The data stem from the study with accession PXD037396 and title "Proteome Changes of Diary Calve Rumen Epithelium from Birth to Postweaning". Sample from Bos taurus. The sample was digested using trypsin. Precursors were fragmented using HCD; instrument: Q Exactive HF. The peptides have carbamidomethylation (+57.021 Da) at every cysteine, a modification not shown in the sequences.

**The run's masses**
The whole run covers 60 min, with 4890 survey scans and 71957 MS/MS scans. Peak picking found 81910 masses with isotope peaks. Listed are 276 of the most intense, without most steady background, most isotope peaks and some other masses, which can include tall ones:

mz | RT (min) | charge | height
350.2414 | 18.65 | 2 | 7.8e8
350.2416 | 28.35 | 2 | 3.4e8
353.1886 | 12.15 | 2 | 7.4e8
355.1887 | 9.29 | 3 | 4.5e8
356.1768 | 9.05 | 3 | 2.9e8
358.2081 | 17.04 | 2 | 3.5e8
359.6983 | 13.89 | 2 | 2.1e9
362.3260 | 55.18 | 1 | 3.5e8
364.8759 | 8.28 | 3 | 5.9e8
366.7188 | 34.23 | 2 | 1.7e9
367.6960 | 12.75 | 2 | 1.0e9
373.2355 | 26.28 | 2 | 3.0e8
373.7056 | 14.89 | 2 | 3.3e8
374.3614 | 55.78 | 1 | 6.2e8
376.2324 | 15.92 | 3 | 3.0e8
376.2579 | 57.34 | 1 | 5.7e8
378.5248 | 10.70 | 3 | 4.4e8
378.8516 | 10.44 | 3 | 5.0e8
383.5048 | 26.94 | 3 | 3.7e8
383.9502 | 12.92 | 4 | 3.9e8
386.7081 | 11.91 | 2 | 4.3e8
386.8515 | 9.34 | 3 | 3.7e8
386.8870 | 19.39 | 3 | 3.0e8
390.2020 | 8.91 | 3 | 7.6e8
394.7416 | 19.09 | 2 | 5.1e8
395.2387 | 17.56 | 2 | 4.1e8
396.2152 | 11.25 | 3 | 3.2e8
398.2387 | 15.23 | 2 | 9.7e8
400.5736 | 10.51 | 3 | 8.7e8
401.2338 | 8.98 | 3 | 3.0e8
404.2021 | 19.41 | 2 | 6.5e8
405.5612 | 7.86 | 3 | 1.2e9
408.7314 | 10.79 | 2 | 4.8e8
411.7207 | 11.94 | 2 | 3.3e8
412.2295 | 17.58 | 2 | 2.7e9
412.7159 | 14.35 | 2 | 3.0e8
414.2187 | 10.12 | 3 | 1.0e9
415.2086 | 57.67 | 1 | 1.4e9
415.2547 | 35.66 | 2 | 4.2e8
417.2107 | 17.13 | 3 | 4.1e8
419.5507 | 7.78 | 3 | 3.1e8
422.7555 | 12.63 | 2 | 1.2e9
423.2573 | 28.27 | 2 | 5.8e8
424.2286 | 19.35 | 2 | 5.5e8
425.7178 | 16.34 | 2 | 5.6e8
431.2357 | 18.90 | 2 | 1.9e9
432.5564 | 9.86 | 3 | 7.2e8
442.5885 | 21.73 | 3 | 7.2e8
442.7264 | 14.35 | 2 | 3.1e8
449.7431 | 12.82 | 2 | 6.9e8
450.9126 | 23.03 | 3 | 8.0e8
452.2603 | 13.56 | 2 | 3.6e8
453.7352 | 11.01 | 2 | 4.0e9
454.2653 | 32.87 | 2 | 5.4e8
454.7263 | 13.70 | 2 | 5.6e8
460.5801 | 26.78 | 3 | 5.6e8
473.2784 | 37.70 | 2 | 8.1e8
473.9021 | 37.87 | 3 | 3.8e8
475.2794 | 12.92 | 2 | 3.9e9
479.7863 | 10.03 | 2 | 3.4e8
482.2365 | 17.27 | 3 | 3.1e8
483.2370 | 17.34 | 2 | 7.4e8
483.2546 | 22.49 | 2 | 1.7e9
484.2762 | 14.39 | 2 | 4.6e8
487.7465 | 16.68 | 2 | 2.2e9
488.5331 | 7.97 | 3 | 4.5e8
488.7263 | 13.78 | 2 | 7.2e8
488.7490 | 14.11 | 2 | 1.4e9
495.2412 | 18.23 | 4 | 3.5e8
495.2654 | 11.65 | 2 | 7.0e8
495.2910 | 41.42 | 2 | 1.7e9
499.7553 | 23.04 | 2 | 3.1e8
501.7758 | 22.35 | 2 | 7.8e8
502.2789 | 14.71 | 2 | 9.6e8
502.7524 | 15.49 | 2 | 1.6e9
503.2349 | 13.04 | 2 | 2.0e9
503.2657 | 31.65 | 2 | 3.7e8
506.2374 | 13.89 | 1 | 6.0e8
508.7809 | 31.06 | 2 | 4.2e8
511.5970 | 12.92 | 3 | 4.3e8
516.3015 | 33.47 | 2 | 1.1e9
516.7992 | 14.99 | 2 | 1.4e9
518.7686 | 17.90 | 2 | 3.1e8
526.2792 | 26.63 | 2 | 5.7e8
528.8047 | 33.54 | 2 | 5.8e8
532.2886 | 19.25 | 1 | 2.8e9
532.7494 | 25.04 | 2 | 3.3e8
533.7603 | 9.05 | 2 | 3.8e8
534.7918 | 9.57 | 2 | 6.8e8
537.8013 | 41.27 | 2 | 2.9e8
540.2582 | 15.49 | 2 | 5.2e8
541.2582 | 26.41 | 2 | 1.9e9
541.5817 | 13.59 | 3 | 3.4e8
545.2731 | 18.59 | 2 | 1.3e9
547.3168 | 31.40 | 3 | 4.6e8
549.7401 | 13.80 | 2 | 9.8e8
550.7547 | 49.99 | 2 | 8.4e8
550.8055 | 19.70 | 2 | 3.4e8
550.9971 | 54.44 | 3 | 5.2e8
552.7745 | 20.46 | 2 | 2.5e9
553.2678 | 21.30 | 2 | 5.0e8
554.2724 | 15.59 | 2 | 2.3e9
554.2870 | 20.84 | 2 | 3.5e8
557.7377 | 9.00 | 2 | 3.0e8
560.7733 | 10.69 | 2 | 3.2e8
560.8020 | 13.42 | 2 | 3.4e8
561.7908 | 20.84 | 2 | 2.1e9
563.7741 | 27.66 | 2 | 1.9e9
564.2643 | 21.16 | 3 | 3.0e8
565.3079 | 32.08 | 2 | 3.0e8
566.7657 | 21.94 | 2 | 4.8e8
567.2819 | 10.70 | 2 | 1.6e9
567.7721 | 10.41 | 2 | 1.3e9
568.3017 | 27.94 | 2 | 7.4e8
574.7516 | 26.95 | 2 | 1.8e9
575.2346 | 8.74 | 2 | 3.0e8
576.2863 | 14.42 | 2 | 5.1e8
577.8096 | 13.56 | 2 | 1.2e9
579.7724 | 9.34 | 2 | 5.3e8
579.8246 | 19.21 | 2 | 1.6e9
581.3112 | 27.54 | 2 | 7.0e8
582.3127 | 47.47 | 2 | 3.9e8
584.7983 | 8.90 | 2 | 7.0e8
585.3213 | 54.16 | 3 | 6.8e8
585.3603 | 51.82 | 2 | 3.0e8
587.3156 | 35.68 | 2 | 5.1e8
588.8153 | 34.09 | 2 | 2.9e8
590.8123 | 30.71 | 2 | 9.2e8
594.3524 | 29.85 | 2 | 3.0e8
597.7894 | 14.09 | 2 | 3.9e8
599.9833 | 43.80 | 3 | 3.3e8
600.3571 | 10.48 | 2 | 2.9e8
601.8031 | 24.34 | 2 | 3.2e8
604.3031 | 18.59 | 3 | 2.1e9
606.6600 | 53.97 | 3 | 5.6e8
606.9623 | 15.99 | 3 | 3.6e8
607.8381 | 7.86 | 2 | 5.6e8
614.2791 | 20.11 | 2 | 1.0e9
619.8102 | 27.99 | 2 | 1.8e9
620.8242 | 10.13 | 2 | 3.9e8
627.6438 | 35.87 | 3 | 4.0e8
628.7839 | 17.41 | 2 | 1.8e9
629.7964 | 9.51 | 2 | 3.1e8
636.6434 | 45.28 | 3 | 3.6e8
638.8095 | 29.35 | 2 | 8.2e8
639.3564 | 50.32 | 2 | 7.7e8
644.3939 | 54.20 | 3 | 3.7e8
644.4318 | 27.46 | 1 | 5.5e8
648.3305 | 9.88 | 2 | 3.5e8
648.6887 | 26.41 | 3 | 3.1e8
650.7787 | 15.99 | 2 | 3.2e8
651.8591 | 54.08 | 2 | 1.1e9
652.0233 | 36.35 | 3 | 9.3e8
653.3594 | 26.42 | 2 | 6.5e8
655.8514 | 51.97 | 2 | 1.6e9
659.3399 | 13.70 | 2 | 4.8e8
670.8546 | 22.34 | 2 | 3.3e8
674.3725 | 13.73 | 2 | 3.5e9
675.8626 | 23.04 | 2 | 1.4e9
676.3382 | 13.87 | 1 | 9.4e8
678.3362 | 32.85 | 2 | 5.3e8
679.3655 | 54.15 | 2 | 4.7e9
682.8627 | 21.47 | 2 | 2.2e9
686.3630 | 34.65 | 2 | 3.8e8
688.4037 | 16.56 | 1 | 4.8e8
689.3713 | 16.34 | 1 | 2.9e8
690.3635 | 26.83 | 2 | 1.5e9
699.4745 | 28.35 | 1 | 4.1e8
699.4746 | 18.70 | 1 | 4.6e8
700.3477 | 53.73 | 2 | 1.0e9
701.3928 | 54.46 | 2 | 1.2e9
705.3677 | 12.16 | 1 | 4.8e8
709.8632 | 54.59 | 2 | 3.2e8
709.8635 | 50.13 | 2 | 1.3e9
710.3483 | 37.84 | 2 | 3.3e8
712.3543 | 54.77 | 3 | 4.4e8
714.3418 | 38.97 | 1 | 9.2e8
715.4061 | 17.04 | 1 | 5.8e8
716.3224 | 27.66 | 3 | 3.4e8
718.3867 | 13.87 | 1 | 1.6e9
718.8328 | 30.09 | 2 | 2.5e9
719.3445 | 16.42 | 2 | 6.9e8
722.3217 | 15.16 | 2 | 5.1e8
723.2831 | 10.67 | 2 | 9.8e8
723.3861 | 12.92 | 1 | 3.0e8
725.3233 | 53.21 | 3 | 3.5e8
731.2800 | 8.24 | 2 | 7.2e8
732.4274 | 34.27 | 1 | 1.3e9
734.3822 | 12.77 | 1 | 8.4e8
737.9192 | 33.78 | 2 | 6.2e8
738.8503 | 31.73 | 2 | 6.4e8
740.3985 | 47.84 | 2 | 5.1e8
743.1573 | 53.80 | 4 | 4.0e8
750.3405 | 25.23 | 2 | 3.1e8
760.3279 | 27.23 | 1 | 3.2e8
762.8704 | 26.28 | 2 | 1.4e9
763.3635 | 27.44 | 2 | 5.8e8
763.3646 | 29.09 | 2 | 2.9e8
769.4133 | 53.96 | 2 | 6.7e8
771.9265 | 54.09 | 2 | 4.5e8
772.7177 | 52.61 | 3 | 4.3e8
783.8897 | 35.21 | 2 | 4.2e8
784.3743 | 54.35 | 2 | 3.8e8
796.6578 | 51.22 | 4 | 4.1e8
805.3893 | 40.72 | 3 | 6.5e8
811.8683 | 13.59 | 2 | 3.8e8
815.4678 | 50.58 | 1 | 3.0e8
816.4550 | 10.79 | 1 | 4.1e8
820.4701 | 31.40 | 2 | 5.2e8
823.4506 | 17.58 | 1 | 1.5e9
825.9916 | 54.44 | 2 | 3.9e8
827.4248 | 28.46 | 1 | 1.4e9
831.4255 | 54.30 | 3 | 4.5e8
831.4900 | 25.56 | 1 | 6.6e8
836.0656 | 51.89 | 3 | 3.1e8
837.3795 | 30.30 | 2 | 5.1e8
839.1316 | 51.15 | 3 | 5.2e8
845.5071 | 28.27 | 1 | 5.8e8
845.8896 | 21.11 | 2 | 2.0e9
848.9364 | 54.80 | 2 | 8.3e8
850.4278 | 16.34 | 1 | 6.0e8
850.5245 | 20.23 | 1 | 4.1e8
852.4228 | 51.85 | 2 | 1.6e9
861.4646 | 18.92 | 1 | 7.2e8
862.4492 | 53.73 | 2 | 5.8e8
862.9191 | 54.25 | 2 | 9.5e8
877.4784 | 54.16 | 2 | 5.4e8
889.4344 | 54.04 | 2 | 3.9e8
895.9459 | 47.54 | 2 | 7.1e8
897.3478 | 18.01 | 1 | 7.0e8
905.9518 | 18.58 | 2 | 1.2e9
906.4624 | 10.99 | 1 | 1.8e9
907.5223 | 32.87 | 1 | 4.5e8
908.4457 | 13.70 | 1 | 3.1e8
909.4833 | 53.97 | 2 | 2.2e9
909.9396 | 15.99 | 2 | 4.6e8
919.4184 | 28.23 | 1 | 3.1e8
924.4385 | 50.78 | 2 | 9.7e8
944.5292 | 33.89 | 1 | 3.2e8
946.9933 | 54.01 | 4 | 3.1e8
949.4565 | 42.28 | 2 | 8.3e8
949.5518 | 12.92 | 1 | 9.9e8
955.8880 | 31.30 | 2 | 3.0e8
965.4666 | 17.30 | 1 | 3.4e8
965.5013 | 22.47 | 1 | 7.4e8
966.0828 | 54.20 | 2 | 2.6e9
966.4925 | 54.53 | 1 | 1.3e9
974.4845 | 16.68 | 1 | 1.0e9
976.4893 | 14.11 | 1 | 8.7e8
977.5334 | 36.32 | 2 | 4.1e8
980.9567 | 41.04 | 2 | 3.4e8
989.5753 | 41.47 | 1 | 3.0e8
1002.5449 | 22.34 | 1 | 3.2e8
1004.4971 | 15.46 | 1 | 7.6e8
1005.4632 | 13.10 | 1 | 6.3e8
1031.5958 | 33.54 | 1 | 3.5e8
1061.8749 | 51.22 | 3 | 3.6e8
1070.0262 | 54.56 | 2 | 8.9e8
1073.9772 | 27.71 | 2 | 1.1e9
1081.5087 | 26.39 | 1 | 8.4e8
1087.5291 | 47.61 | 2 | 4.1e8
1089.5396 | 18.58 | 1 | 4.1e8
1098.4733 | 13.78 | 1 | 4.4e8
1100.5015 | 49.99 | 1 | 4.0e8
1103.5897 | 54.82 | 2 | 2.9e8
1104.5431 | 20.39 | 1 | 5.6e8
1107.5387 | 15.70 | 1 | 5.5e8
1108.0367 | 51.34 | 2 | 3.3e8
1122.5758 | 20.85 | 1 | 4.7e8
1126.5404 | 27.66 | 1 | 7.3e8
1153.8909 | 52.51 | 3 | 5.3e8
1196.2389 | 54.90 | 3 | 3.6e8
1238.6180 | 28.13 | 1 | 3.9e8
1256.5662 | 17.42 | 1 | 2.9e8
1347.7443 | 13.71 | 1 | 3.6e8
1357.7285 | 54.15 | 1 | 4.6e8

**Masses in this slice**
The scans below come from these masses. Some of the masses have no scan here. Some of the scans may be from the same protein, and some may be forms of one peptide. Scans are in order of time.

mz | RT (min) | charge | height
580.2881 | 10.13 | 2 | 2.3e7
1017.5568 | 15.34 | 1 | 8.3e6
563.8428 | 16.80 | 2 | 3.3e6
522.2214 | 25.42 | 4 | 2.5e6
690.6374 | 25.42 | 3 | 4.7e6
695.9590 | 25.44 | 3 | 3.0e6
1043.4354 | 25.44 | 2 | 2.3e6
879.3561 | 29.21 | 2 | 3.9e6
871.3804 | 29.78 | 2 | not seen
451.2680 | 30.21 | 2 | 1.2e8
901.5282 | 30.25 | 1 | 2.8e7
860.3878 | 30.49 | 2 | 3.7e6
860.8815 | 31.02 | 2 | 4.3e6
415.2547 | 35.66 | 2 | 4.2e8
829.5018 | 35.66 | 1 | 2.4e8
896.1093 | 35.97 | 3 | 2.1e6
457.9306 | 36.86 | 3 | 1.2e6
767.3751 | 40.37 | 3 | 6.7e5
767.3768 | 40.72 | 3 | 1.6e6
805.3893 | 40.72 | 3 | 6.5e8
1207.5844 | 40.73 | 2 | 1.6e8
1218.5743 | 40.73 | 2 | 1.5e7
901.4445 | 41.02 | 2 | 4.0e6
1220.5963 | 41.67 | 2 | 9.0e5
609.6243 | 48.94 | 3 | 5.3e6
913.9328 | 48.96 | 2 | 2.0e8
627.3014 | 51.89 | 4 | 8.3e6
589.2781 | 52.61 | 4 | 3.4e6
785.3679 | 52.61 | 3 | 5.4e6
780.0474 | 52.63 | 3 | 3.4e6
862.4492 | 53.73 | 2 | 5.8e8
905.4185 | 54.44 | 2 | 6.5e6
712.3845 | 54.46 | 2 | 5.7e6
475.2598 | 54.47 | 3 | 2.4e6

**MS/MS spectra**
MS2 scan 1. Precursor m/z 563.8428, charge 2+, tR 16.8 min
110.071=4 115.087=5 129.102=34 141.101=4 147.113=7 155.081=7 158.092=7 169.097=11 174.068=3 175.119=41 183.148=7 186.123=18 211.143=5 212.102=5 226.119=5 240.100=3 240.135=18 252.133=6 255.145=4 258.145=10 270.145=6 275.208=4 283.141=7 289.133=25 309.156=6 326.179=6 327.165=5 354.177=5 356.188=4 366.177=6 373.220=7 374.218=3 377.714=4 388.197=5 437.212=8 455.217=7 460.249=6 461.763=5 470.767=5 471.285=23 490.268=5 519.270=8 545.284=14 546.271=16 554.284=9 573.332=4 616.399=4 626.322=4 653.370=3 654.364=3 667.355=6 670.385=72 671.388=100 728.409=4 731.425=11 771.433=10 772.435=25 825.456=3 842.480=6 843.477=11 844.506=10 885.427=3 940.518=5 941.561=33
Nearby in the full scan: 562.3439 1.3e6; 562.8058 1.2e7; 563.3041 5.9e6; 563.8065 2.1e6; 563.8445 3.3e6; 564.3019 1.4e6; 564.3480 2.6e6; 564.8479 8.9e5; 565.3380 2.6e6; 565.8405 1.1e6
Annotated peaks: 147.11 -> y1; 275.21 -> y2; 616.40 -> y5; 731.43 -> y6; 844.51 -> y7; 941.56 -> y8; 471.29 -> y8++; 186.12 -> b2; 129.10 -> y1-H2O; 169.10 -> b2-NH3
Shortlist:
* GKPLDEVLKK: very high

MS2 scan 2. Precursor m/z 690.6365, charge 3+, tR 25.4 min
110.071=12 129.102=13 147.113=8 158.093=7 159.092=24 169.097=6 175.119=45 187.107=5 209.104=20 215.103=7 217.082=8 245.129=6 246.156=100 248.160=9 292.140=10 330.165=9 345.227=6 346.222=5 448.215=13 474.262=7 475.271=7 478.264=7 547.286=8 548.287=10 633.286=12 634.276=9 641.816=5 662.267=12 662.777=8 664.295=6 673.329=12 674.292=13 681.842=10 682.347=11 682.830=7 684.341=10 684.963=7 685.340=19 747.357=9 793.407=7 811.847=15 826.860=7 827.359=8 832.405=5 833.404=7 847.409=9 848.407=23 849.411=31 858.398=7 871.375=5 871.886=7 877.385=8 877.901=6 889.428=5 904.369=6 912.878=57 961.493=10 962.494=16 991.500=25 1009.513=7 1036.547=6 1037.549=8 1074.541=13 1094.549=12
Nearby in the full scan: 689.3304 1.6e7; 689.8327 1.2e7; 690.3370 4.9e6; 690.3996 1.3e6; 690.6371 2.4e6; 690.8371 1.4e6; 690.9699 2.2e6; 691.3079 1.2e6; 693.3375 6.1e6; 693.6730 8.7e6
Annotated peaks: 175.12 -> y1; 246.16 -> y2; 448.22 -> y4; 634.28 -> y6; 747.36 -> y7; 871.38 -> y16++; 633.29 -> y17+++; 858.40 -> b8; 662.27 -> b12++; 811.85 -> b15++; 912.88 -> b17++; 158.09 -> y1-NH3; 904.37 -> b17-NH3++; 684.96 -> p-NH3+++
Shortlist:
* GDRSEELAVNDDLADSDAR with a sodium ion in place of a proton (+21.982 Da); the site is not settled: low

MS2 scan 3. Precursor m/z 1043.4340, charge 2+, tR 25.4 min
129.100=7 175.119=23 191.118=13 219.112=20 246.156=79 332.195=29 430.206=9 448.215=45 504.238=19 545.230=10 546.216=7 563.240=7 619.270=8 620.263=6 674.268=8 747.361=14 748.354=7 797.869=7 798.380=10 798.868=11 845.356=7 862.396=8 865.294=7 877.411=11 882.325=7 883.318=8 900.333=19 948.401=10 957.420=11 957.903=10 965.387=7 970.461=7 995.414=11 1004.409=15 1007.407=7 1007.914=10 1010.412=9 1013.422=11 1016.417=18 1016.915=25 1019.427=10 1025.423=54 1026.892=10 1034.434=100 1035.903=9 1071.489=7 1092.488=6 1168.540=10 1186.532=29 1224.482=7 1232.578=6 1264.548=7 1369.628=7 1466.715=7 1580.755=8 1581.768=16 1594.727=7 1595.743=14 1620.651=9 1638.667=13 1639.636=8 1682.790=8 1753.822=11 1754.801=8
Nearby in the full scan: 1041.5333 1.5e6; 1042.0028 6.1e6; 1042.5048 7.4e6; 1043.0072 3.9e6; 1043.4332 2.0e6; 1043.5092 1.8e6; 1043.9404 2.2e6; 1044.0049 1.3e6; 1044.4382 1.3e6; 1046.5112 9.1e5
Annotated peaks: 175.12 -> y1; 246.16 -> y2; 448.22 -> y4; 563.24 -> y5; 747.36 -> y7; 900.33 -> y8; 957.42 -> y17++; 545.23 -> b5; 674.27 -> b6; 1071.49 -> b10; 1186.53 -> b11; 1638.67 -> b15; 430.21 -> y4-H2O; 546.22 -> y5-NH3; 882.33 -> y8-H2O; 883.32 -> y8-NH3; 948.40 -> y17-H2O++; 1620.65 -> b15-H2O; 1034.43 -> p-H2O++
Shortlist:
* GDRSEELAVNDDLADSDAR plus a calcium ion in place of two protons (+37.947 Da), site not determined: high

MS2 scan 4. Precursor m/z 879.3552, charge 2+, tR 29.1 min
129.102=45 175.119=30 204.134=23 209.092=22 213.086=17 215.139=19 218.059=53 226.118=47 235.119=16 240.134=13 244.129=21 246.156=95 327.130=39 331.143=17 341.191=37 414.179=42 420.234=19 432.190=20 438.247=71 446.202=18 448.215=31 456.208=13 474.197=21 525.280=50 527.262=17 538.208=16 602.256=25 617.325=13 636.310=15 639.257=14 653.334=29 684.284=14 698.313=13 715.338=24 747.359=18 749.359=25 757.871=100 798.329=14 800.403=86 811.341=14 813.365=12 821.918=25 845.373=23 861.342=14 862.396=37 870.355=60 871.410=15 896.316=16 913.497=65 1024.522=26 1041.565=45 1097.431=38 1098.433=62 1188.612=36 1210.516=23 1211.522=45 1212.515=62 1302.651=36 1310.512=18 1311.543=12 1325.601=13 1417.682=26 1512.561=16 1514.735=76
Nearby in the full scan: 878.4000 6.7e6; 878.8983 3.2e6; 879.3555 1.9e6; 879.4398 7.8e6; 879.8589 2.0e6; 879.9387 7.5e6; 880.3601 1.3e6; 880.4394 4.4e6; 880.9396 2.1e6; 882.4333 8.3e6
Annotated peaks: no assignments
Shortlist: no confident match

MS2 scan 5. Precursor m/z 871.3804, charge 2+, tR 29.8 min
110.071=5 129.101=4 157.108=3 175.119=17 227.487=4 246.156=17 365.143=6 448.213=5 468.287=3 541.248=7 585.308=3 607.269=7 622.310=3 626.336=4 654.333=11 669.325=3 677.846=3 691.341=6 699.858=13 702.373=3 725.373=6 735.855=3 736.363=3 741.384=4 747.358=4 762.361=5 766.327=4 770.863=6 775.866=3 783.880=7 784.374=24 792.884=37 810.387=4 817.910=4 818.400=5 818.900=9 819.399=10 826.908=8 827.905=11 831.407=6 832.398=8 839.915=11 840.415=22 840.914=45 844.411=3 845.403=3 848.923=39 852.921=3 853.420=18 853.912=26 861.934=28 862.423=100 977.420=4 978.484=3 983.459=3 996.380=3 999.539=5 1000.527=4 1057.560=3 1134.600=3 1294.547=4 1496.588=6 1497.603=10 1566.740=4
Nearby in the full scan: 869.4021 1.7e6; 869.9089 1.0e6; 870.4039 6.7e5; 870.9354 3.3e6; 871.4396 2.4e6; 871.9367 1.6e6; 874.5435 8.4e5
Annotated peaks: no assignments
Shortlist: unknown

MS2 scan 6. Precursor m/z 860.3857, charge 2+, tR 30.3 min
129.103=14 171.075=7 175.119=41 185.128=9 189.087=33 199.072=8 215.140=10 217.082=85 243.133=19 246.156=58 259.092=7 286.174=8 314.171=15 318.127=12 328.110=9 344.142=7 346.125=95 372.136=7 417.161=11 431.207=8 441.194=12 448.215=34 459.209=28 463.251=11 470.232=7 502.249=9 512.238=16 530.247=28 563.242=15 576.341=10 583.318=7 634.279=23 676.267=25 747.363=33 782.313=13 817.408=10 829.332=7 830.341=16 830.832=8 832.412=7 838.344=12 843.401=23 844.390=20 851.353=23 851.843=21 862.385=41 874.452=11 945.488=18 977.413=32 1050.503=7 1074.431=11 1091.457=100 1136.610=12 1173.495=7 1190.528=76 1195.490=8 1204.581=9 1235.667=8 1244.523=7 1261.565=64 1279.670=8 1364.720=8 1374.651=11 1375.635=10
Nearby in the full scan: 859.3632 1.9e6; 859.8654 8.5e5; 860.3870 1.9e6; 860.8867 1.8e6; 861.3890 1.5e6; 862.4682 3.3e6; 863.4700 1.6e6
Compared with scan 3, this peptide measures about 366.10 Da lighter. Shared peaks include scan 3's y1, y2, y4, y5 and y7.
Annotated peaks: 175.12 -> y1; 246.16 -> y2; 448.22 -> y4; 563.24 -> y5; 634.28 -> y6; 747.36 -> y7; 862.39 -> y8; 977.41 -> y9; 1091.46 -> y10; 1190.53 -> y11; 1261.57 -> y12; 1374.65 -> y13; 217.08 -> b2; 346.13 -> b3; 459.21 -> b4; 530.25 -> b5; 1074.43 -> y10-NH3; 1173.50 -> y11-NH3; 199.07 -> b2-H2O; 441.19 -> b4-H2O; 512.24 -> b5-H2O; 189.09 -> a2; 318.13 -> a3; 502.25 -> a5; 185.13 -> internal LA; 215.14 -> internal EL-CO; 243.13 -> internal EL; 259.09 -> internal EE; 314.17 -> internal ELA; 344.14 -> internal DDL
Shortlist:
* SEELAVNDDLADSDAR: very high

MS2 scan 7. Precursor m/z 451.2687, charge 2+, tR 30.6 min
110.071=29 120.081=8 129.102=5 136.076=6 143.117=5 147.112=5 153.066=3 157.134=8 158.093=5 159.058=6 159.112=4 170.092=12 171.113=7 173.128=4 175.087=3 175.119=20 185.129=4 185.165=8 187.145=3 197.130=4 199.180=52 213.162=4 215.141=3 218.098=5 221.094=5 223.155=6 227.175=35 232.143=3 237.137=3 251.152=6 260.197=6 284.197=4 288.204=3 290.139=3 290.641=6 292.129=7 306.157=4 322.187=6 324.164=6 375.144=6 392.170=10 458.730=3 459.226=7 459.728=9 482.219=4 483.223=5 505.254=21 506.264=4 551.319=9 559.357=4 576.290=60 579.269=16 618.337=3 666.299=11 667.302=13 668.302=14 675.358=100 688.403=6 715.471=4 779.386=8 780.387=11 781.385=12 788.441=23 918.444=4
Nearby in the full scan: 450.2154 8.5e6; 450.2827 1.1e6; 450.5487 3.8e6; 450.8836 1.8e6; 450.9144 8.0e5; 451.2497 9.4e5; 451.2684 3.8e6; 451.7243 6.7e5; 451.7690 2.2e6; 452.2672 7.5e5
Annotated peaks: 175.12 -> y1; 232.14 -> y2; 392.17 -> y3; 505.25 -> y4; 576.29 -> y5; 675.36 -> y6; 788.44 -> y7; 227.18 -> b2; 158.09 -> y1-NH3; 375.14 -> y3-NH3; 199.18 -> a2; 143.12 -> internal VA-CO; 157.13 -> internal AL-CO; 171.11 -> internal VA; 185.13 -> internal AL; 284.20 -> internal LVA
Shortlist:
* ILVALCGR: high
* LLVALCGR: very low
I/L variants: identical fragment masses.
Apparently also in the isolation window: NMSVHLSPCFR [z=3] - 322.19 -> y2; 482.22 -> y3; 579.27 -> y4; 666.30 -> y5; 779.39 -> y6

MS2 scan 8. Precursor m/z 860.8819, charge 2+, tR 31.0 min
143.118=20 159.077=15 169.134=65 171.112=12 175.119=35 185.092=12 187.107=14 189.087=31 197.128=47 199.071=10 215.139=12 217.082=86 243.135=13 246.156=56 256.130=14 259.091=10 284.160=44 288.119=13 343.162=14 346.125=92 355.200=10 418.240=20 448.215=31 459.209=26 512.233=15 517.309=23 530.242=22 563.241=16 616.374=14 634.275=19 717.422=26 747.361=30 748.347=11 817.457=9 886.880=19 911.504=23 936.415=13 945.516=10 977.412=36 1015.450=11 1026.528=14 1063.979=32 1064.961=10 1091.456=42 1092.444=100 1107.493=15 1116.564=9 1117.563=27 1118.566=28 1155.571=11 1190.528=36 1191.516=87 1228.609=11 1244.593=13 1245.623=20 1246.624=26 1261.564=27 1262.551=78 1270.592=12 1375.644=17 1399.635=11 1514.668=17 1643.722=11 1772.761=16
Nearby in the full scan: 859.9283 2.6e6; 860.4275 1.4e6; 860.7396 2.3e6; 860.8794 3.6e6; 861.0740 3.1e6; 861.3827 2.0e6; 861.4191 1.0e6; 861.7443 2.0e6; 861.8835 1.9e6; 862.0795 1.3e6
Relative to scan 6, this peptide measures about 0.99 Da heavier. Recurring here: that scan's b5, y1, y2, y4, y5, y6, y7 and y9. Shifted by that mass: that scan's y10 to 1092.44, y11 to 1191.52, y12 to 1262.55, y13 to 1375.64.
Annotated peaks: 175.12 -> y1; 246.16 -> y2; 448.22 -> y4; 563.24 -> y5; 634.28 -> y6; 747.36 -> y7; 977.41 -> y9; 1092.44 -> y10; 1191.52 -> y11; 1262.55 -> y12; 1375.64 -> y13; 217.08 -> b2; 346.13 -> b3; 459.21 -> b4; 530.24 -> b5; 199.07 -> b2-H2O; 512.23 -> b5-H2O; 189.09 -> a2; 143.12 -> internal AV-CO; 171.11 -> internal AV; 215.14 -> internal EL-CO; 243.14 -> internal EL; 259.09 -> internal EE
Shortlist:
* SEELAVN[Deamidated]DDLADSDAR: very high

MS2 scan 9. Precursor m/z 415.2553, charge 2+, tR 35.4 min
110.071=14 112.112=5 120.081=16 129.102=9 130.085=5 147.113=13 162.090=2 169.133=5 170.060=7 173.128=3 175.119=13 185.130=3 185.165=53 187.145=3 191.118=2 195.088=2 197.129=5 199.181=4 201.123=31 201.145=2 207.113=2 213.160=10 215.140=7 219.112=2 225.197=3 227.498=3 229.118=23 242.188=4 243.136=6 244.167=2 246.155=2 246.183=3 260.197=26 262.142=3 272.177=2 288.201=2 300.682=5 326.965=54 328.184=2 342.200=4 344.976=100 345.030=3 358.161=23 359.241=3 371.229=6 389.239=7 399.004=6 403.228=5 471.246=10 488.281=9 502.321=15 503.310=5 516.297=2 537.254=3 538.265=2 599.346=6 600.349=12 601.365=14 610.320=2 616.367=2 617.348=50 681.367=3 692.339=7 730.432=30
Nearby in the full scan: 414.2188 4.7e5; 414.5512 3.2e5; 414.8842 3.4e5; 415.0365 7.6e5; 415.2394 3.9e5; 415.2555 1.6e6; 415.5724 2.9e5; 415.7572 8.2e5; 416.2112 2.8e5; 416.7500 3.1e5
Annotated peaks: 147.11 -> y1; 260.20 -> y2; 389.24 -> y3; 502.32 -> y4; 617.35 -> y5; 730.43 -> y6; 213.16 -> b2; 328.18 -> b3; 129.10 -> y1-H2O; 130.09 -> y1-NH3; 242.19 -> y2-H2O; 371.23 -> y3-H2O; 599.35 -> y5-H2O; 185.17 -> a2; 342.20 -> internal LDL; 358.16 -> internal DLE; 471.25 -> internal LDLE
Shortlist:
* VLDLELK: very high

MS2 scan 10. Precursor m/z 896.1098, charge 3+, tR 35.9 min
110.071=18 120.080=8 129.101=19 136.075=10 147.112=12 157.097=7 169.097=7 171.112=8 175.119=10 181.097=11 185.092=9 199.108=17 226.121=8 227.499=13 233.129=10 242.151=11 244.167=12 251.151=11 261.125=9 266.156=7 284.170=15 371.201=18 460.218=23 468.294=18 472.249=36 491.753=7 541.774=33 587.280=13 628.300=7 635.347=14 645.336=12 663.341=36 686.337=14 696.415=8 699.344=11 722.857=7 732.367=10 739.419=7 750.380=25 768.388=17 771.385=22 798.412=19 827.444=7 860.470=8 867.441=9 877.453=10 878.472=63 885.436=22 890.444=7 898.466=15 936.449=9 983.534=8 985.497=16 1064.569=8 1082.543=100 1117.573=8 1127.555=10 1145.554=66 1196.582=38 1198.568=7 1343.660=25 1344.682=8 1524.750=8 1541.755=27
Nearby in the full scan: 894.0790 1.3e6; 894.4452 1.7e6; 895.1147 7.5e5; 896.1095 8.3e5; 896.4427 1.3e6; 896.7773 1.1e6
Annotated peaks: 147.11 -> y1; 284.17 -> y2; 468.29 -> y4; 696.42 -> y6; 898.47 -> y8; 985.50 -> y9; 1082.54 -> y10; 541.77 -> y10++; 1196.58 -> y11; 722.86 -> y13++; 1541.76 -> y14; 771.39 -> y14++; 628.30 -> b8; 699.34 -> b9; 798.41 -> b10; 885.44 -> b11; 491.75 -> b12++; 1145.55 -> b13; 1343.66 -> b15; 129.10 -> y1-H2O; 1524.75 -> y14-NH3; 936.45 -> y17-NH3++; 1198.57 -> y24-H2O++; 867.44 -> b11-H2O; 1127.56 -> b13-H2O; 663.34 -> b15-H2O++; 890.44 -> p-NH3+++; 157.10 -> internal SP-CO; 171.11 -> internal AV; 181.10 -> internal PT-H2O; 185.09 -> internal SP; 199.11 -> internal PT; 233.13 -> internal PY-CO; 251.15 -> internal LH; 261.13 -> internal PY; 460.22 -> internal PTFN; 110.07 -> Imm-H; 120.08 -> Imm-F; 136.08 -> Imm-Y
Shortlist:
* GSKGGPGSAVSPYPTFNPSSDVEALHK: very high

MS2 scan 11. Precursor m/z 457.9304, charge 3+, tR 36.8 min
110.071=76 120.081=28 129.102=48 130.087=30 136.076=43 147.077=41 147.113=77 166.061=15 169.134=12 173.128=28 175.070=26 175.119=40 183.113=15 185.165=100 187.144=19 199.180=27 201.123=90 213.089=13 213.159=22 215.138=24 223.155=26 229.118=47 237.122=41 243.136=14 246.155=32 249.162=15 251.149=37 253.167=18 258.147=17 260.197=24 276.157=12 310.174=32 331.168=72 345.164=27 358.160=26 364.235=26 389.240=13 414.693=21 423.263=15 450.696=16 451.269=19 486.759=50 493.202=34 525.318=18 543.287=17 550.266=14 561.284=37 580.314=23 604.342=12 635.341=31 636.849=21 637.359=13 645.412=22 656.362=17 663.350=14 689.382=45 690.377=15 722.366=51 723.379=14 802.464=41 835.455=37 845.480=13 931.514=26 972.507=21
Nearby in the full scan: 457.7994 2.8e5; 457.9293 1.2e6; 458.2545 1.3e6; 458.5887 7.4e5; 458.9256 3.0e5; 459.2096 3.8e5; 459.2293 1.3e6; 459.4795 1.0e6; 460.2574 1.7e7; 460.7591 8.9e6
Compared with scan 9, this peptide measures about 542.27 Da heavier. Recurring here: scan 9's b2 and y1. Moved by the same mass: that scan's y2 to 802.46 (y7 here), y3 to 931.51 (y8 here).
Annotated peaks: 147.11 -> y1; 276.16 -> y2; 389.24 -> y3; 561.28 -> y5; 689.38 -> y6; 802.46 -> y7; 931.51 -> y8; 580.31 -> y10++; 636.85 -> y11++; 213.16 -> b2; 129.10 -> y1-H2O; 130.09 -> y1-NH3; 258.15 -> y2-H2O; 543.29 -> y5-H2O; 310.17 -> b3-H2O; 423.26 -> b4-H2O; 604.34 -> b11-H2O++; 185.17 -> a2; 358.16 -> internal DLE
Shortlist:
* VLDLELKGDIEK: very high

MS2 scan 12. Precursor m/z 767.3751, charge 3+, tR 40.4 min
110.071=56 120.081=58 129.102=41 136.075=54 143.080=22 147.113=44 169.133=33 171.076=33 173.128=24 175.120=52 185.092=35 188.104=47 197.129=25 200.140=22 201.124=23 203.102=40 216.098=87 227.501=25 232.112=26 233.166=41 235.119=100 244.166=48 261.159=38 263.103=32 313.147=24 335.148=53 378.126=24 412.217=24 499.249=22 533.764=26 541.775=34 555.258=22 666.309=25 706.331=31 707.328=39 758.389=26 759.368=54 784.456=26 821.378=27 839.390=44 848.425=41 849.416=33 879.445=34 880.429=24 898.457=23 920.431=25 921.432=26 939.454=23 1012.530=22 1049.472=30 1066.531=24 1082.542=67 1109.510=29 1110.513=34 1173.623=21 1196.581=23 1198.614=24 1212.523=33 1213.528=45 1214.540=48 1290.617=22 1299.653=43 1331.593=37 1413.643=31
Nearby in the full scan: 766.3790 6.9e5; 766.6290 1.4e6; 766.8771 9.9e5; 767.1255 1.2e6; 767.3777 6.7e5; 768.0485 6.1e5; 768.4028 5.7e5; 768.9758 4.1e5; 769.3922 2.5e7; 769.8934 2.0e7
Against scan 10, this peptide measures about 386.20 Da lighter. Recurring here: that scan's y1, y8, y10, y10++ and y11. Moved by the same mass: scan 10's b9 to 313.15 (b4 here), b10 to 412.22 (b5 here), b13 to 759.37 (b8 here).
Annotated peaks: 147.11 -> y1; 898.46 -> y8; 1082.54 -> y10; 541.78 -> y10++; 1196.58 -> y11; 313.15 -> b4; 412.22 -> b5; 499.25 -> b6; 759.37 -> b8; 129.10 -> y1-H2O; 939.45 -> b10-H2O; 216.10 -> internal GSA; 110.07 -> Imm-H; 120.08 -> Imm-F; 136.08 -> Imm-Y
Shortlist:
* PGSAVSPYPTFNPSSDVEALHK: high

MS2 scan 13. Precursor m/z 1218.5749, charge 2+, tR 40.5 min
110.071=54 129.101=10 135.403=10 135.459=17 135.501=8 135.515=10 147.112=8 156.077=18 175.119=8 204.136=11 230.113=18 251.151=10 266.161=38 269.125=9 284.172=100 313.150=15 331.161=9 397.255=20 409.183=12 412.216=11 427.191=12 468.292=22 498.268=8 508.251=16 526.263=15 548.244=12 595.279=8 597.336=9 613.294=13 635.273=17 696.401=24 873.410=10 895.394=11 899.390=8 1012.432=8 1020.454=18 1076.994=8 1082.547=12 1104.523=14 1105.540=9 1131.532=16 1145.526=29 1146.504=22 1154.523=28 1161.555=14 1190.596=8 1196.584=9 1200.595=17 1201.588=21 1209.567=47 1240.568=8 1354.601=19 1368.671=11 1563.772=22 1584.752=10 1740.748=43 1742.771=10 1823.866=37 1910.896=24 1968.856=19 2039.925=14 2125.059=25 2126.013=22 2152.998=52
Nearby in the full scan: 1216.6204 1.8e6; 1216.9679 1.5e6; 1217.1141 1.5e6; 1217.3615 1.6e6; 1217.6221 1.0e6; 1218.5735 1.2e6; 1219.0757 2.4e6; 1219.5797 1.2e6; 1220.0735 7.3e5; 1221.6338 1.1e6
Annotated peaks: no assignments
Shortlist: unidentified

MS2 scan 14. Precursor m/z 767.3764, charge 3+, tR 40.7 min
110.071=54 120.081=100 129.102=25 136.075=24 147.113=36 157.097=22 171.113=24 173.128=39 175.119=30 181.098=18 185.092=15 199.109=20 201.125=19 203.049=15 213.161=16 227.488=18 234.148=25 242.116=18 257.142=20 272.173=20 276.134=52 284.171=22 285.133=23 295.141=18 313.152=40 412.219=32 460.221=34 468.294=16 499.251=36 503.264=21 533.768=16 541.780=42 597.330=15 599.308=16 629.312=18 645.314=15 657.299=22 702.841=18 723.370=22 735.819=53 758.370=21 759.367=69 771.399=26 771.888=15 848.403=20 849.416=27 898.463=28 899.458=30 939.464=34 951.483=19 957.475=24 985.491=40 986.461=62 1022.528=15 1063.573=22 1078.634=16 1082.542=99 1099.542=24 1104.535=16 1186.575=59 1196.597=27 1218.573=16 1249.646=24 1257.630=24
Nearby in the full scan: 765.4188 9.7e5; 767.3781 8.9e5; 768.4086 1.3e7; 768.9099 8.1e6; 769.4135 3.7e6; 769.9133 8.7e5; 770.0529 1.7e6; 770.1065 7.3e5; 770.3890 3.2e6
Same precursor as scan 12 and at about the same time. Recurring here: scan 12's b5, b6, b8, y1, y8, y10, y10++ and y11.
Annotated peaks: 147.11 -> y1; 284.17 -> y2; 468.29 -> y4; 597.33 -> y5; 898.46 -> y8; 985.49 -> y9; 1082.54 -> y10; 541.78 -> y10++; 1196.60 -> y11; 242.12 -> b3; 313.15 -> b4; 412.22 -> b5; 499.25 -> b6; 759.37 -> b8; 957.48 -> b10; 1104.54 -> b11; 1218.57 -> b12; 129.10 -> y1-H2O; 295.14 -> b4-H2O; 939.46 -> b10-H2O; 157.10 -> internal SP-CO; 171.11 -> internal AV; 181.10 -> internal PT-H2O; 185.09 -> internal SP; 199.11 -> internal PT; 460.22 -> internal PTFN; 110.07 -> Imm-H; 120.08 -> Imm-F; 136.08 -> Imm-Y
Shortlist:
* PGSAVSPYPTFNPSSDVEALHK: very high

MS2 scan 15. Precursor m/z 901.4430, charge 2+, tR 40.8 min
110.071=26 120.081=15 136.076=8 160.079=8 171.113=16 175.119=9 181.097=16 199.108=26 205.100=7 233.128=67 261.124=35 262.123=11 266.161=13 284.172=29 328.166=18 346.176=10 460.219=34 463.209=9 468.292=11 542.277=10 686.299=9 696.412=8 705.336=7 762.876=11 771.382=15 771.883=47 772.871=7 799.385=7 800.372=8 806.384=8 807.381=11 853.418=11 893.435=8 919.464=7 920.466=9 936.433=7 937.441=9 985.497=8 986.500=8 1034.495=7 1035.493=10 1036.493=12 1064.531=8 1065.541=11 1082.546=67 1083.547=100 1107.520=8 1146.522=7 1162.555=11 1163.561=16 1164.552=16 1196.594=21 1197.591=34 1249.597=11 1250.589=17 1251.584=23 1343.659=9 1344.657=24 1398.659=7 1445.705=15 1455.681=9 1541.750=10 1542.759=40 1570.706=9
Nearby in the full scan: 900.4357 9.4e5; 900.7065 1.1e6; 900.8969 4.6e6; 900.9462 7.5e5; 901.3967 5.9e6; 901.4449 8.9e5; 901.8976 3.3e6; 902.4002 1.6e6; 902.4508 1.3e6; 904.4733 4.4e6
Relative to scan 14, the neutral mass is about 498.24 Da lighter. Shared peaks include that scan's y2, y4, y9, y10 and y11. Shifted by that mass: scan 14's b8 to 261.12 (b2 here).
Annotated peaks: 284.17 -> y2; 468.29 -> y4; 696.41 -> y6; 985.50 -> y9; 1082.55 -> y10; 1196.59 -> y11; 1343.66 -> y12; 1541.75 -> y14; 771.38 -> y14++; 261.12 -> b2; 266.16 -> y2-H2O; 1064.53 -> y10-H2O; 762.88 -> y14-NH3++; 799.39 -> b7-H2O; 233.13 -> a2; 328.17 -> internal PTF-H2O; 346.18 -> internal PTF; 460.22 -> internal PTFN; 110.07 -> Imm-H; 120.08 -> Imm-F; 136.08 -> Imm-Y; 986.50 -> y9 isotope; 1065.54 -> y10-H2O isotope
Shortlist:
* PYPTFNPSSDVEALHK: very high

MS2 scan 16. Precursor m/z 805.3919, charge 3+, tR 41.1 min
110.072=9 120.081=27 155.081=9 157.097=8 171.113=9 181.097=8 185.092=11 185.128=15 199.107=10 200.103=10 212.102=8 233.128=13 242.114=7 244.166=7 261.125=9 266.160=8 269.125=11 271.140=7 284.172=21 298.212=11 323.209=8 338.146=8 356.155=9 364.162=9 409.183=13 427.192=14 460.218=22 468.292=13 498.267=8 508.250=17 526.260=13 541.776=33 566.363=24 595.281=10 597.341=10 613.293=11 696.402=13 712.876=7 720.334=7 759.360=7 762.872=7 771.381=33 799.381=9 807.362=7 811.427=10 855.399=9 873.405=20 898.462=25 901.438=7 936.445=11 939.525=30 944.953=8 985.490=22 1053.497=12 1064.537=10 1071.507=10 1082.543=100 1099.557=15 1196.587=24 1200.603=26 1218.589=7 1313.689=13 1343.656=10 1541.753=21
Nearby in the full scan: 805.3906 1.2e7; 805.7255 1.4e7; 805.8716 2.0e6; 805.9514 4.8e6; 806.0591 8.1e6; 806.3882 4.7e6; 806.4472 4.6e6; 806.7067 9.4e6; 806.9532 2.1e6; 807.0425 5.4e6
Relative to scan 14, this peptide measures about 114.05 Da heavier. The two peak together, so the shorter may have broken off the longer in the ion source. The peaks in common include that scan's y2, y4, y8, y9, y10, y10++ and y11. Moved by the same mass: that scan's b3 to 356.16 (b5 here), b4 to 427.19 (b6 here), b5 to 526.26 (b7 here), b6 to 613.29 (b8 here), b8 to 873.41 (b10 here).
Annotated peaks: 284.17 -> y2; 468.29 -> y4; 696.40 -> y6; 811.43 -> y7; 898.46 -> y8; 985.49 -> y9; 1082.54 -> y10; 541.78 -> y10++; 1196.59 -> y11; 1343.66 -> y12; 1541.75 -> y14; 771.38 -> y14++; 901.44 -> y16++; 944.95 -> y17++; 212.10 -> b3; 269.13 -> b4; 356.16 -> b5; 427.19 -> b6; 526.26 -> b7; 613.29 -> b8; 873.41 -> b10; 1071.51 -> b12; 266.16 -> y2-H2O; 1064.54 -> y10-H2O; 762.87 -> y14-NH3++; 936.45 -> y17-NH3++; 338.15 -> b5-H2O; 409.18 -> b6-H2O; 508.25 -> b7-H2O; 595.28 -> b8-H2O; 855.40 -> b10-H2O; 1053.50 -> b12-H2O; 498.27 -> a7; 799.38 -> p-H2O+++; 155.08 -> internal GP; 157.10 -> internal SP-CO; 171.11 -> internal AV; 181.10 -> internal PT-H2O; 185.09 -> internal SP; 185.13 -> internal AL; 199.11 -> internal PT; 233.13 -> internal PY-CO; 242.11 -> internal PGS; 261.13 -> internal PY; 460.22 -> internal PTFN; 720.33 -> internal PYPTFN; 110.07 -> Imm-H; 120.08 -> Imm-F
Shortlist:
* GGPGSAVSPYPTFNPSSDVEALHK: very high

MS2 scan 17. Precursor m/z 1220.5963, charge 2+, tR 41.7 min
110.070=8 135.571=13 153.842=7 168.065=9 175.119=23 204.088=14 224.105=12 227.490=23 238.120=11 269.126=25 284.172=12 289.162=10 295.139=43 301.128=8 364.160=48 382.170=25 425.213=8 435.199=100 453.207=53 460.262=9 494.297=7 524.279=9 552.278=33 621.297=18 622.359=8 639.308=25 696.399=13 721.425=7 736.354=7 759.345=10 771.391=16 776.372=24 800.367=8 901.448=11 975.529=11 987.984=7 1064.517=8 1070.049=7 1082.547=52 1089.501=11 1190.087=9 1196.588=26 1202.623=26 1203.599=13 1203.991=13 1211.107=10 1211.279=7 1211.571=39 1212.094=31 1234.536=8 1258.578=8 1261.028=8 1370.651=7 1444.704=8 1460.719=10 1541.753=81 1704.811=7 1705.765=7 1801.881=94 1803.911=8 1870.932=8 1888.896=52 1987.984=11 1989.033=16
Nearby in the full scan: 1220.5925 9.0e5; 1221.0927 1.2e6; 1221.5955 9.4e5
Compared with scan 16, this peptide measures about 26.02 Da heavier. Shared peaks include that scan's y2, y6, y10, y11, y14, y14++ and y16++. Moved by the same mass: that scan's b3 to 238.12, b5 to 382.17, b6 to 453.21, b7 to 552.28, b8 to 639.31.
Annotated peaks: 284.17 -> y2; 696.40 -> y6; 1082.55 -> y10; 1196.59 -> y11; 1444.70 -> y13; 1541.75 -> y14; 771.39 -> y14++; 1704.81 -> y15; 1801.88 -> y16; 901.45 -> y16++; 1888.90 -> y17; 1987.98 -> y18; 238.12 -> b3; 295.14 -> b4; 382.17 -> b5; 453.21 -> b6; 552.28 -> b7; 639.31 -> b8; 736.35 -> b9; 1064.52 -> y10-H2O; 1870.93 -> y17-H2O; 364.16 -> b5-H2O; 435.20 -> b6-H2O; 621.30 -> b8-H2O; 425.21 -> a6; 524.28 -> a7; 1211.57 -> p-H2O++; 1212.09 -> p-NH3++; 110.07 -> Imm-H
Shortlist:
* [Delta:H(2)C(2)]-GGPGSAVSPYPTFNPSSDVEALHK: high

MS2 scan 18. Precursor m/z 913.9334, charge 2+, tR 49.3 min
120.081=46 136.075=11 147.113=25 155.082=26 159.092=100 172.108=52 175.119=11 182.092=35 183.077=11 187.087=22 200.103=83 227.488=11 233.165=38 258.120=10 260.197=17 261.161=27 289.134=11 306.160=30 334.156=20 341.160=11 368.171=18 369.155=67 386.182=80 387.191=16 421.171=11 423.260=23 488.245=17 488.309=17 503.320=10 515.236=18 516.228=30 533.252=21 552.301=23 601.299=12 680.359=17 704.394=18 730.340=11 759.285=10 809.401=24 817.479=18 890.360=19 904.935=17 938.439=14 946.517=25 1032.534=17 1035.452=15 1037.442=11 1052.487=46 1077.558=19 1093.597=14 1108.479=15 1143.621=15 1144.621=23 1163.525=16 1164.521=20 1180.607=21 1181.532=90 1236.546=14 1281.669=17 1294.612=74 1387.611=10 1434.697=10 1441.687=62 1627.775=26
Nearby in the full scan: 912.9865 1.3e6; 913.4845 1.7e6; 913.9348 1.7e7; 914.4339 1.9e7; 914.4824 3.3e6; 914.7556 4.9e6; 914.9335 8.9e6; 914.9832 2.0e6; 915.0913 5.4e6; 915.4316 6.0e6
Annotated peaks: 147.11 -> y1; 260.20 -> y2; 423.26 -> y3; 552.30 -> y4; 680.36 -> y5; 809.40 -> y6; 938.44 -> y7; 1052.49 -> y8; 1181.53 -> y9; 1294.61 -> y10; 1441.69 -> y11; 1627.78 -> y12; 200.10 -> b2; 386.18 -> b3; 533.25 -> b4; 1035.45 -> y8-NH3; 1163.53 -> y9-H2O; 1164.52 -> y9-NH3; 182.09 -> b2-H2O; 183.08 -> b2-NH3; 368.17 -> b3-H2O; 369.16 -> b3-NH3; 515.24 -> b4-H2O; 516.23 -> b4-NH3; 172.11 -> a2; 904.94 -> p-H2O++; 233.17 -> internal FI-CO; 261.16 -> internal FI; 306.16 -> internal WF-CO; 334.16 -> internal WF; 421.17 -> internal QEY; 120.08 -> Imm-F; 136.08 -> Imm-Y; 159.09 -> Imm-W
Shortlist:
* QAWFIENEEQEYIK: very high

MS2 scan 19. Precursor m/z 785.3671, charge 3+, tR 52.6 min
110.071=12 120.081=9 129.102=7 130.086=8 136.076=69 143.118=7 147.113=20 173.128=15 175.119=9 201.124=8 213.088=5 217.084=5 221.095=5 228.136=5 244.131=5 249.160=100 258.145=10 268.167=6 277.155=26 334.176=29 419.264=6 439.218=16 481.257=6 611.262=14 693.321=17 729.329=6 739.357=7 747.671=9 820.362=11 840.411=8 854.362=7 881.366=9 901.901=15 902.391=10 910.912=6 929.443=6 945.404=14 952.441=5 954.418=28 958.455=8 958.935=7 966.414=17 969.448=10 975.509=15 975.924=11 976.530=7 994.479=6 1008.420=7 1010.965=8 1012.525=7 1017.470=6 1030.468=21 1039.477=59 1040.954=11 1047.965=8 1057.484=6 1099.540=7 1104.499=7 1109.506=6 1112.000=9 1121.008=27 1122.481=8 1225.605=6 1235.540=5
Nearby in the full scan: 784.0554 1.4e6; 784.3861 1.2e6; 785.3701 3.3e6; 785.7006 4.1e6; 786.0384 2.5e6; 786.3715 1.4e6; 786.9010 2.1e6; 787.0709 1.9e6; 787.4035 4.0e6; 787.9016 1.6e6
Annotated peaks: 147.11 -> y1; 439.22 -> y3; 611.26 -> y5; 739.36 -> y6; 840.41 -> y7; 969.45 -> y8; 854.36 -> y14++; 910.91 -> y15++; 954.42 -> y16++; 1010.97 -> y17++; 1039.48 -> y18++; 693.32 -> y18+++; 1121.01 -> y19++; 747.67 -> y19+++; 277.16 -> b2; 334.18 -> b3; 958.46 -> b17++; 1104.50 -> b19++; 129.10 -> y1-H2O; 130.09 -> y1-NH3; 258.15 -> y2-H2O; 952.44 -> y8-NH3; 901.90 -> y15-H2O++; 902.39 -> y15-NH3++; 945.40 -> y16-H2O++; 1030.47 -> y18-H2O++; 1112.00 -> y19-H2O++; 249.16 -> a2; 173.13 -> internal IS-CO; 201.12 -> internal IS; 136.08 -> Imm-Y
Shortlist:
* LYGISLCQAILDETKGDYEK plus a calcium ion in place of two protons (+37.947 Da), site not determined: high

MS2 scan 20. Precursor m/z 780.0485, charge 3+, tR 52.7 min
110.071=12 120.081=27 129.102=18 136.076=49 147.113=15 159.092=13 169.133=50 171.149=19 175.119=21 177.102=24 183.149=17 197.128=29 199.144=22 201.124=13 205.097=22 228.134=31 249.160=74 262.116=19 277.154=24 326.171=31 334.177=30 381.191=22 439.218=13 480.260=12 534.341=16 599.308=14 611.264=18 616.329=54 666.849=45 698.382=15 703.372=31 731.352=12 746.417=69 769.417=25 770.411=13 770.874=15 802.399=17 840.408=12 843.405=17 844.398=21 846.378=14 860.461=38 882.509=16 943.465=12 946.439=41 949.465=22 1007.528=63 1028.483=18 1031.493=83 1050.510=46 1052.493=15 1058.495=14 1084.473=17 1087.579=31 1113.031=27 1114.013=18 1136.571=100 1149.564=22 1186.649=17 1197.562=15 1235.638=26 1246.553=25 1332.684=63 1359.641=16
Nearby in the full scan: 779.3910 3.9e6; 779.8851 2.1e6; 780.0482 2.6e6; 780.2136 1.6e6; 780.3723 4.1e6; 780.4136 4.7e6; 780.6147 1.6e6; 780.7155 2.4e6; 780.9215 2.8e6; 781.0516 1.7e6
Annotated peaks: no assignments
Shortlist: none found

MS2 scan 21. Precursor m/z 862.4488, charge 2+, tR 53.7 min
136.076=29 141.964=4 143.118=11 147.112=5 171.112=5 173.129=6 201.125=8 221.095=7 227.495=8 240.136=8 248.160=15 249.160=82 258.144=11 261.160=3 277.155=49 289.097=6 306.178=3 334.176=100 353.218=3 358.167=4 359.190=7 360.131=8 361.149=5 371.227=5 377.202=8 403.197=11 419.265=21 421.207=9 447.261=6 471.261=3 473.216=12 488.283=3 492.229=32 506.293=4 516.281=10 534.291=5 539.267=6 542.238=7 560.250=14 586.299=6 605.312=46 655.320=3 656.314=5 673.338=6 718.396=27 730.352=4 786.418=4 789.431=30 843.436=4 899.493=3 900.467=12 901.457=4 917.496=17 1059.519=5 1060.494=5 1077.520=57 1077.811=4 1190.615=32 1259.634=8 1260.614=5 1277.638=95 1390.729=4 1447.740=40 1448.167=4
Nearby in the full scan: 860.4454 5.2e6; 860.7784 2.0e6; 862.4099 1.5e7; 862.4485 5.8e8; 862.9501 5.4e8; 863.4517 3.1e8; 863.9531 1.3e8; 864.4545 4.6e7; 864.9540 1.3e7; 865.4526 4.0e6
Relative to scan 19, the neutral mass is about 630.20 Da lighter. Recurring here: scan 19's b2, b3 and y1. Moved by the same mass, divided by the ion's charge: scan 19's y14++ to 539.27 (y9++ here).
Annotated peaks: 147.11 -> y1; 248.16 -> y2; 377.20 -> y3; 492.23 -> y4; 605.31 -> y5; 718.40 -> y6; 789.43 -> y7; 917.50 -> y8; 1077.52 -> y9; 539.27 -> y9++; 1190.62 -> y10; 1277.64 -> y11; 1390.73 -> y12; 1447.74 -> y13; 277.16 -> b2; 334.18 -> b3; 447.26 -> b4; 534.29 -> b5; 359.19 -> y3-H2O; 899.49 -> y8-H2O; 900.47 -> y8-NH3; 1059.52 -> y9-H2O; 1060.49 -> y9-NH3; 1259.63 -> y11-H2O; 1260.61 -> y11-NH3; 516.28 -> b5-H2O; 249.16 -> a2; 306.18 -> a3; 419.27 -> a4; 506.29 -> a5; 143.12 -> internal GI-CO; 171.11 -> internal GI; 173.13 -> internal IS-CO; 201.13 -> internal IS; 258.14 -> internal GIS; 289.10 -> internal CQ; 360.13 -> internal CQA; 371.23 -> internal GISL; 421.21 -> internal YGIS; 473.22 -> internal LCQA; 136.08 -> Imm-Y
Shortlist:
* LYGISLCQAILDETK: very high

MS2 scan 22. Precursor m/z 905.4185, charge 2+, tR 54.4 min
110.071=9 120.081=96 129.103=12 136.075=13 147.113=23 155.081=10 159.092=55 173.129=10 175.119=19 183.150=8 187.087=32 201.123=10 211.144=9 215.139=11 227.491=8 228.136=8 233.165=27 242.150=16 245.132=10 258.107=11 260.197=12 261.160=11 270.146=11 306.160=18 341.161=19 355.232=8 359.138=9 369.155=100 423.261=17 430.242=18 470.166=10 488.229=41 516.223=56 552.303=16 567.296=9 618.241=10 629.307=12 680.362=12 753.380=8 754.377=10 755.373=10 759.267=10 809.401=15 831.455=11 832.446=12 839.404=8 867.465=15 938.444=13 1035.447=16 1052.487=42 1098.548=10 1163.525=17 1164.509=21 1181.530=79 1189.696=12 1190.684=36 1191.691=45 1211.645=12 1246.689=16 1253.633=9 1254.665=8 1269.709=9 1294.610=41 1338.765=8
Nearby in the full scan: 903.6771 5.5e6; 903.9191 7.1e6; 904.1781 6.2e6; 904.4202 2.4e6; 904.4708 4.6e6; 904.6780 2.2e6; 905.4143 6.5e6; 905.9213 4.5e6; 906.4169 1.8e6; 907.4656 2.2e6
Against scan 18, this peptide measures about 17.03 Da lighter. The peaks in common include scan 18's y3, y4, y5, y6, y7, y8, y9 and y10. Moved by the same mass: scan 18's b3 to 369.16, b4 to 516.22.
Annotated peaks: 147.11 -> y1; 260.20 -> y2; 423.26 -> y3; 552.30 -> y4; 680.36 -> y5; 809.40 -> y6; 938.44 -> y7; 1052.49 -> y8; 1181.53 -> y9; 1294.61 -> y10; 369.16 -> b3; 516.22 -> b4; 629.31 -> b5; 129.10 -> y1-H2O; 1163.53 -> y9-H2O; 1164.51 -> y9-NH3; 155.08 -> a2; 341.16 -> a3; 488.23 -> a4; 233.17 -> internal FI-CO; 258.11 -> internal EQ; 261.16 -> internal FI; 120.08 -> Imm-F; 136.08 -> Imm-Y; 159.09 -> Imm-W
Shortlist:
* [Gln->pyro-Glu]-QAWFIENEEQEYIK: very high

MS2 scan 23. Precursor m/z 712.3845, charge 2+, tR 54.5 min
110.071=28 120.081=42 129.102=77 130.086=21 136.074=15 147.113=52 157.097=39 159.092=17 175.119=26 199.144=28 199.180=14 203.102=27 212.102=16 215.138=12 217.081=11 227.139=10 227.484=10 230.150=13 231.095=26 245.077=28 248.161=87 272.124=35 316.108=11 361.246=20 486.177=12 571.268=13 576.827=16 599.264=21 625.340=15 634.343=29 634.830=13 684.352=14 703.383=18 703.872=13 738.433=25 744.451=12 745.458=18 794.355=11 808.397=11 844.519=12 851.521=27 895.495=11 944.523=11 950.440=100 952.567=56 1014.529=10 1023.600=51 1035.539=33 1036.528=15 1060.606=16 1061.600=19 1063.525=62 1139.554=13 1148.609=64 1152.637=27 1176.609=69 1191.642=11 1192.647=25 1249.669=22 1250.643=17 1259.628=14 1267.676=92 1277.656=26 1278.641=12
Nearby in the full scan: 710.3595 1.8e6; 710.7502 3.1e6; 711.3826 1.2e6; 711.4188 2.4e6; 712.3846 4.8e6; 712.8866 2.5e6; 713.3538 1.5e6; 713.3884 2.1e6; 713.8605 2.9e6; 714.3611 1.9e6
Annotated peaks: 147.11 -> y1; 248.16 -> y2; 361.25 -> y3; 738.43 -> y6; 851.52 -> y7; 952.57 -> y8; 1023.60 -> y9; 1152.64 -> y10; 576.83 -> y10++; 1267.68 -> y11; 634.34 -> y11++; 157.10 -> b2; 272.12 -> b3; 950.44 -> b9; 1063.53 -> b10; 1176.61 -> b11; 1277.66 -> b12; 130.09 -> y1-NH3; 230.15 -> y2-H2O; 1249.67 -> y11-H2O; 1250.64 -> y11-NH3; 625.34 -> y11-H2O++; 129.10 -> a2; 1148.61 -> a11; 703.38 -> p-H2O++; 703.87 -> p-NH3++; 215.14 -> internal TI; 217.08 -> internal DE-CO; 245.08 -> internal DE
Shortlist:
* GVDEATIIEILTK plus a sodium ion in place of a proton (+21.982 Da), site not determined: high

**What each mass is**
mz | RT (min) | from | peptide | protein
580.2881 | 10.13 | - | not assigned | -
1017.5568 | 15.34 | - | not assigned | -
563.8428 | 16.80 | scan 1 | GKPLDEVLKK | ANXA1
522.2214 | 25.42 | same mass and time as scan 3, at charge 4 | GDRSEELAVNDDLADSDAR and a calcium ion in place of two protons (+37.947 Da), position not fixed by the fragments | ANXA1
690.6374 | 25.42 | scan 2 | GDRSEELAVNDDLADSDAR with a sodium ion in place of a proton (+21.982 Da) (unlocalised) (only a guess) | ANXA1, if the peptide is right
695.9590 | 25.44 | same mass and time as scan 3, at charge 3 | GDRSEELAVNDDLADSDAR + a calcium ion in place of two protons (+37.947 Da) (site open) | ANXA1
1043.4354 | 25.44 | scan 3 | GDRSEELAVNDDLADSDAR and a calcium ion in place of two protons (+37.947 Da), position not fixed by the fragments | ANXA1
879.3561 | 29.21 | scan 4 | not assigned | -
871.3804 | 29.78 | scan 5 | not assigned | -
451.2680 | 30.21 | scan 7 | ILVALCGR | ANXA1
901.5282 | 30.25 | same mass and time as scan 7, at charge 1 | ILVALCGR | ANXA1
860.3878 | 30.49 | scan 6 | SEELAVNDDLADSDAR | ANXA1
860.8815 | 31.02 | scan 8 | SEELAVN[Deamidated]DDLADSDAR | ANXA1
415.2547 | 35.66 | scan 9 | VLDLELK | ANXA1
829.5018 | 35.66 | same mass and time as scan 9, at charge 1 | VLDLELK | ANXA1
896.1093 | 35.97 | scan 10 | GSKGGPGSAVSPYPTFNPSSDVEALHK | ANXA1
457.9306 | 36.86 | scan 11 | VLDLELKGDIEK | ANXA1
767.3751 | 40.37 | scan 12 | PGSAVSPYPTFNPSSDVEALHK | ANXA1
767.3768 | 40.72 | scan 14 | PGSAVSPYPTFNPSSDVEALHK | ANXA1
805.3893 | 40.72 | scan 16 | GGPGSAVSPYPTFNPSSDVEALHK | ANXA1
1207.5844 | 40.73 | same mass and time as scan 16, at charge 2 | GGPGSAVSPYPTFNPSSDVEALHK | ANXA1
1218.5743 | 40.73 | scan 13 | not assigned | -
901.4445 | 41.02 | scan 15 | PYPTFNPSSDVEALHK | ANXA1
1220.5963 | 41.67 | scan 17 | [Delta:H(2)C(2)]-GGPGSAVSPYPTFNPSSDVEALHK | ANXA1
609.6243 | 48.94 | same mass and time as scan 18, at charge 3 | QAWFIENEEQEYIK | ANXA1
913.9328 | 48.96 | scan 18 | QAWFIENEEQEYIK | ANXA1
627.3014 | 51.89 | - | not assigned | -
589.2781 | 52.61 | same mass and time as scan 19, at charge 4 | LYGISLCQAILDETKGDYEK plus a calcium ion in place of two protons (+37.947 Da), site not determined | ANXA1
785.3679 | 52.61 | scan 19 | LYGISLCQAILDETKGDYEK + a calcium ion in place of two protons (+37.947 Da) (site open) | ANXA1
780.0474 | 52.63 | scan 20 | not assigned | -
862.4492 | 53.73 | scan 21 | LYGISLCQAILDETK | ANXA1
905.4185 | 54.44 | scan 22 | [Gln->pyro-Glu]-QAWFIENEEQEYIK | ANXA1
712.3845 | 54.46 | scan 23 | GVDEATIIEILTK with a sodium ion in place of a proton (+21.982 Da); the site is not settled | ANXA1
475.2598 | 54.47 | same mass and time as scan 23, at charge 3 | GVDEATIIEILTK and a sodium ion in place of a proton (+21.982 Da), position not fixed by the fragments | ANXA1

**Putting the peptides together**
- Scans 1, 3, 6, 7, 8, 9, 10, 11, 12, 14, 15, 16, 17, 18, 19, 21, 22 and 23: 14 peptides of Annexin A1 (ANXA1, P46193). These scans cover residues 10-23, 27-53, 59-71, 89-98, 186-204, 251-262 and 318-345 of its 346 residues. Scan 2 may belong here too.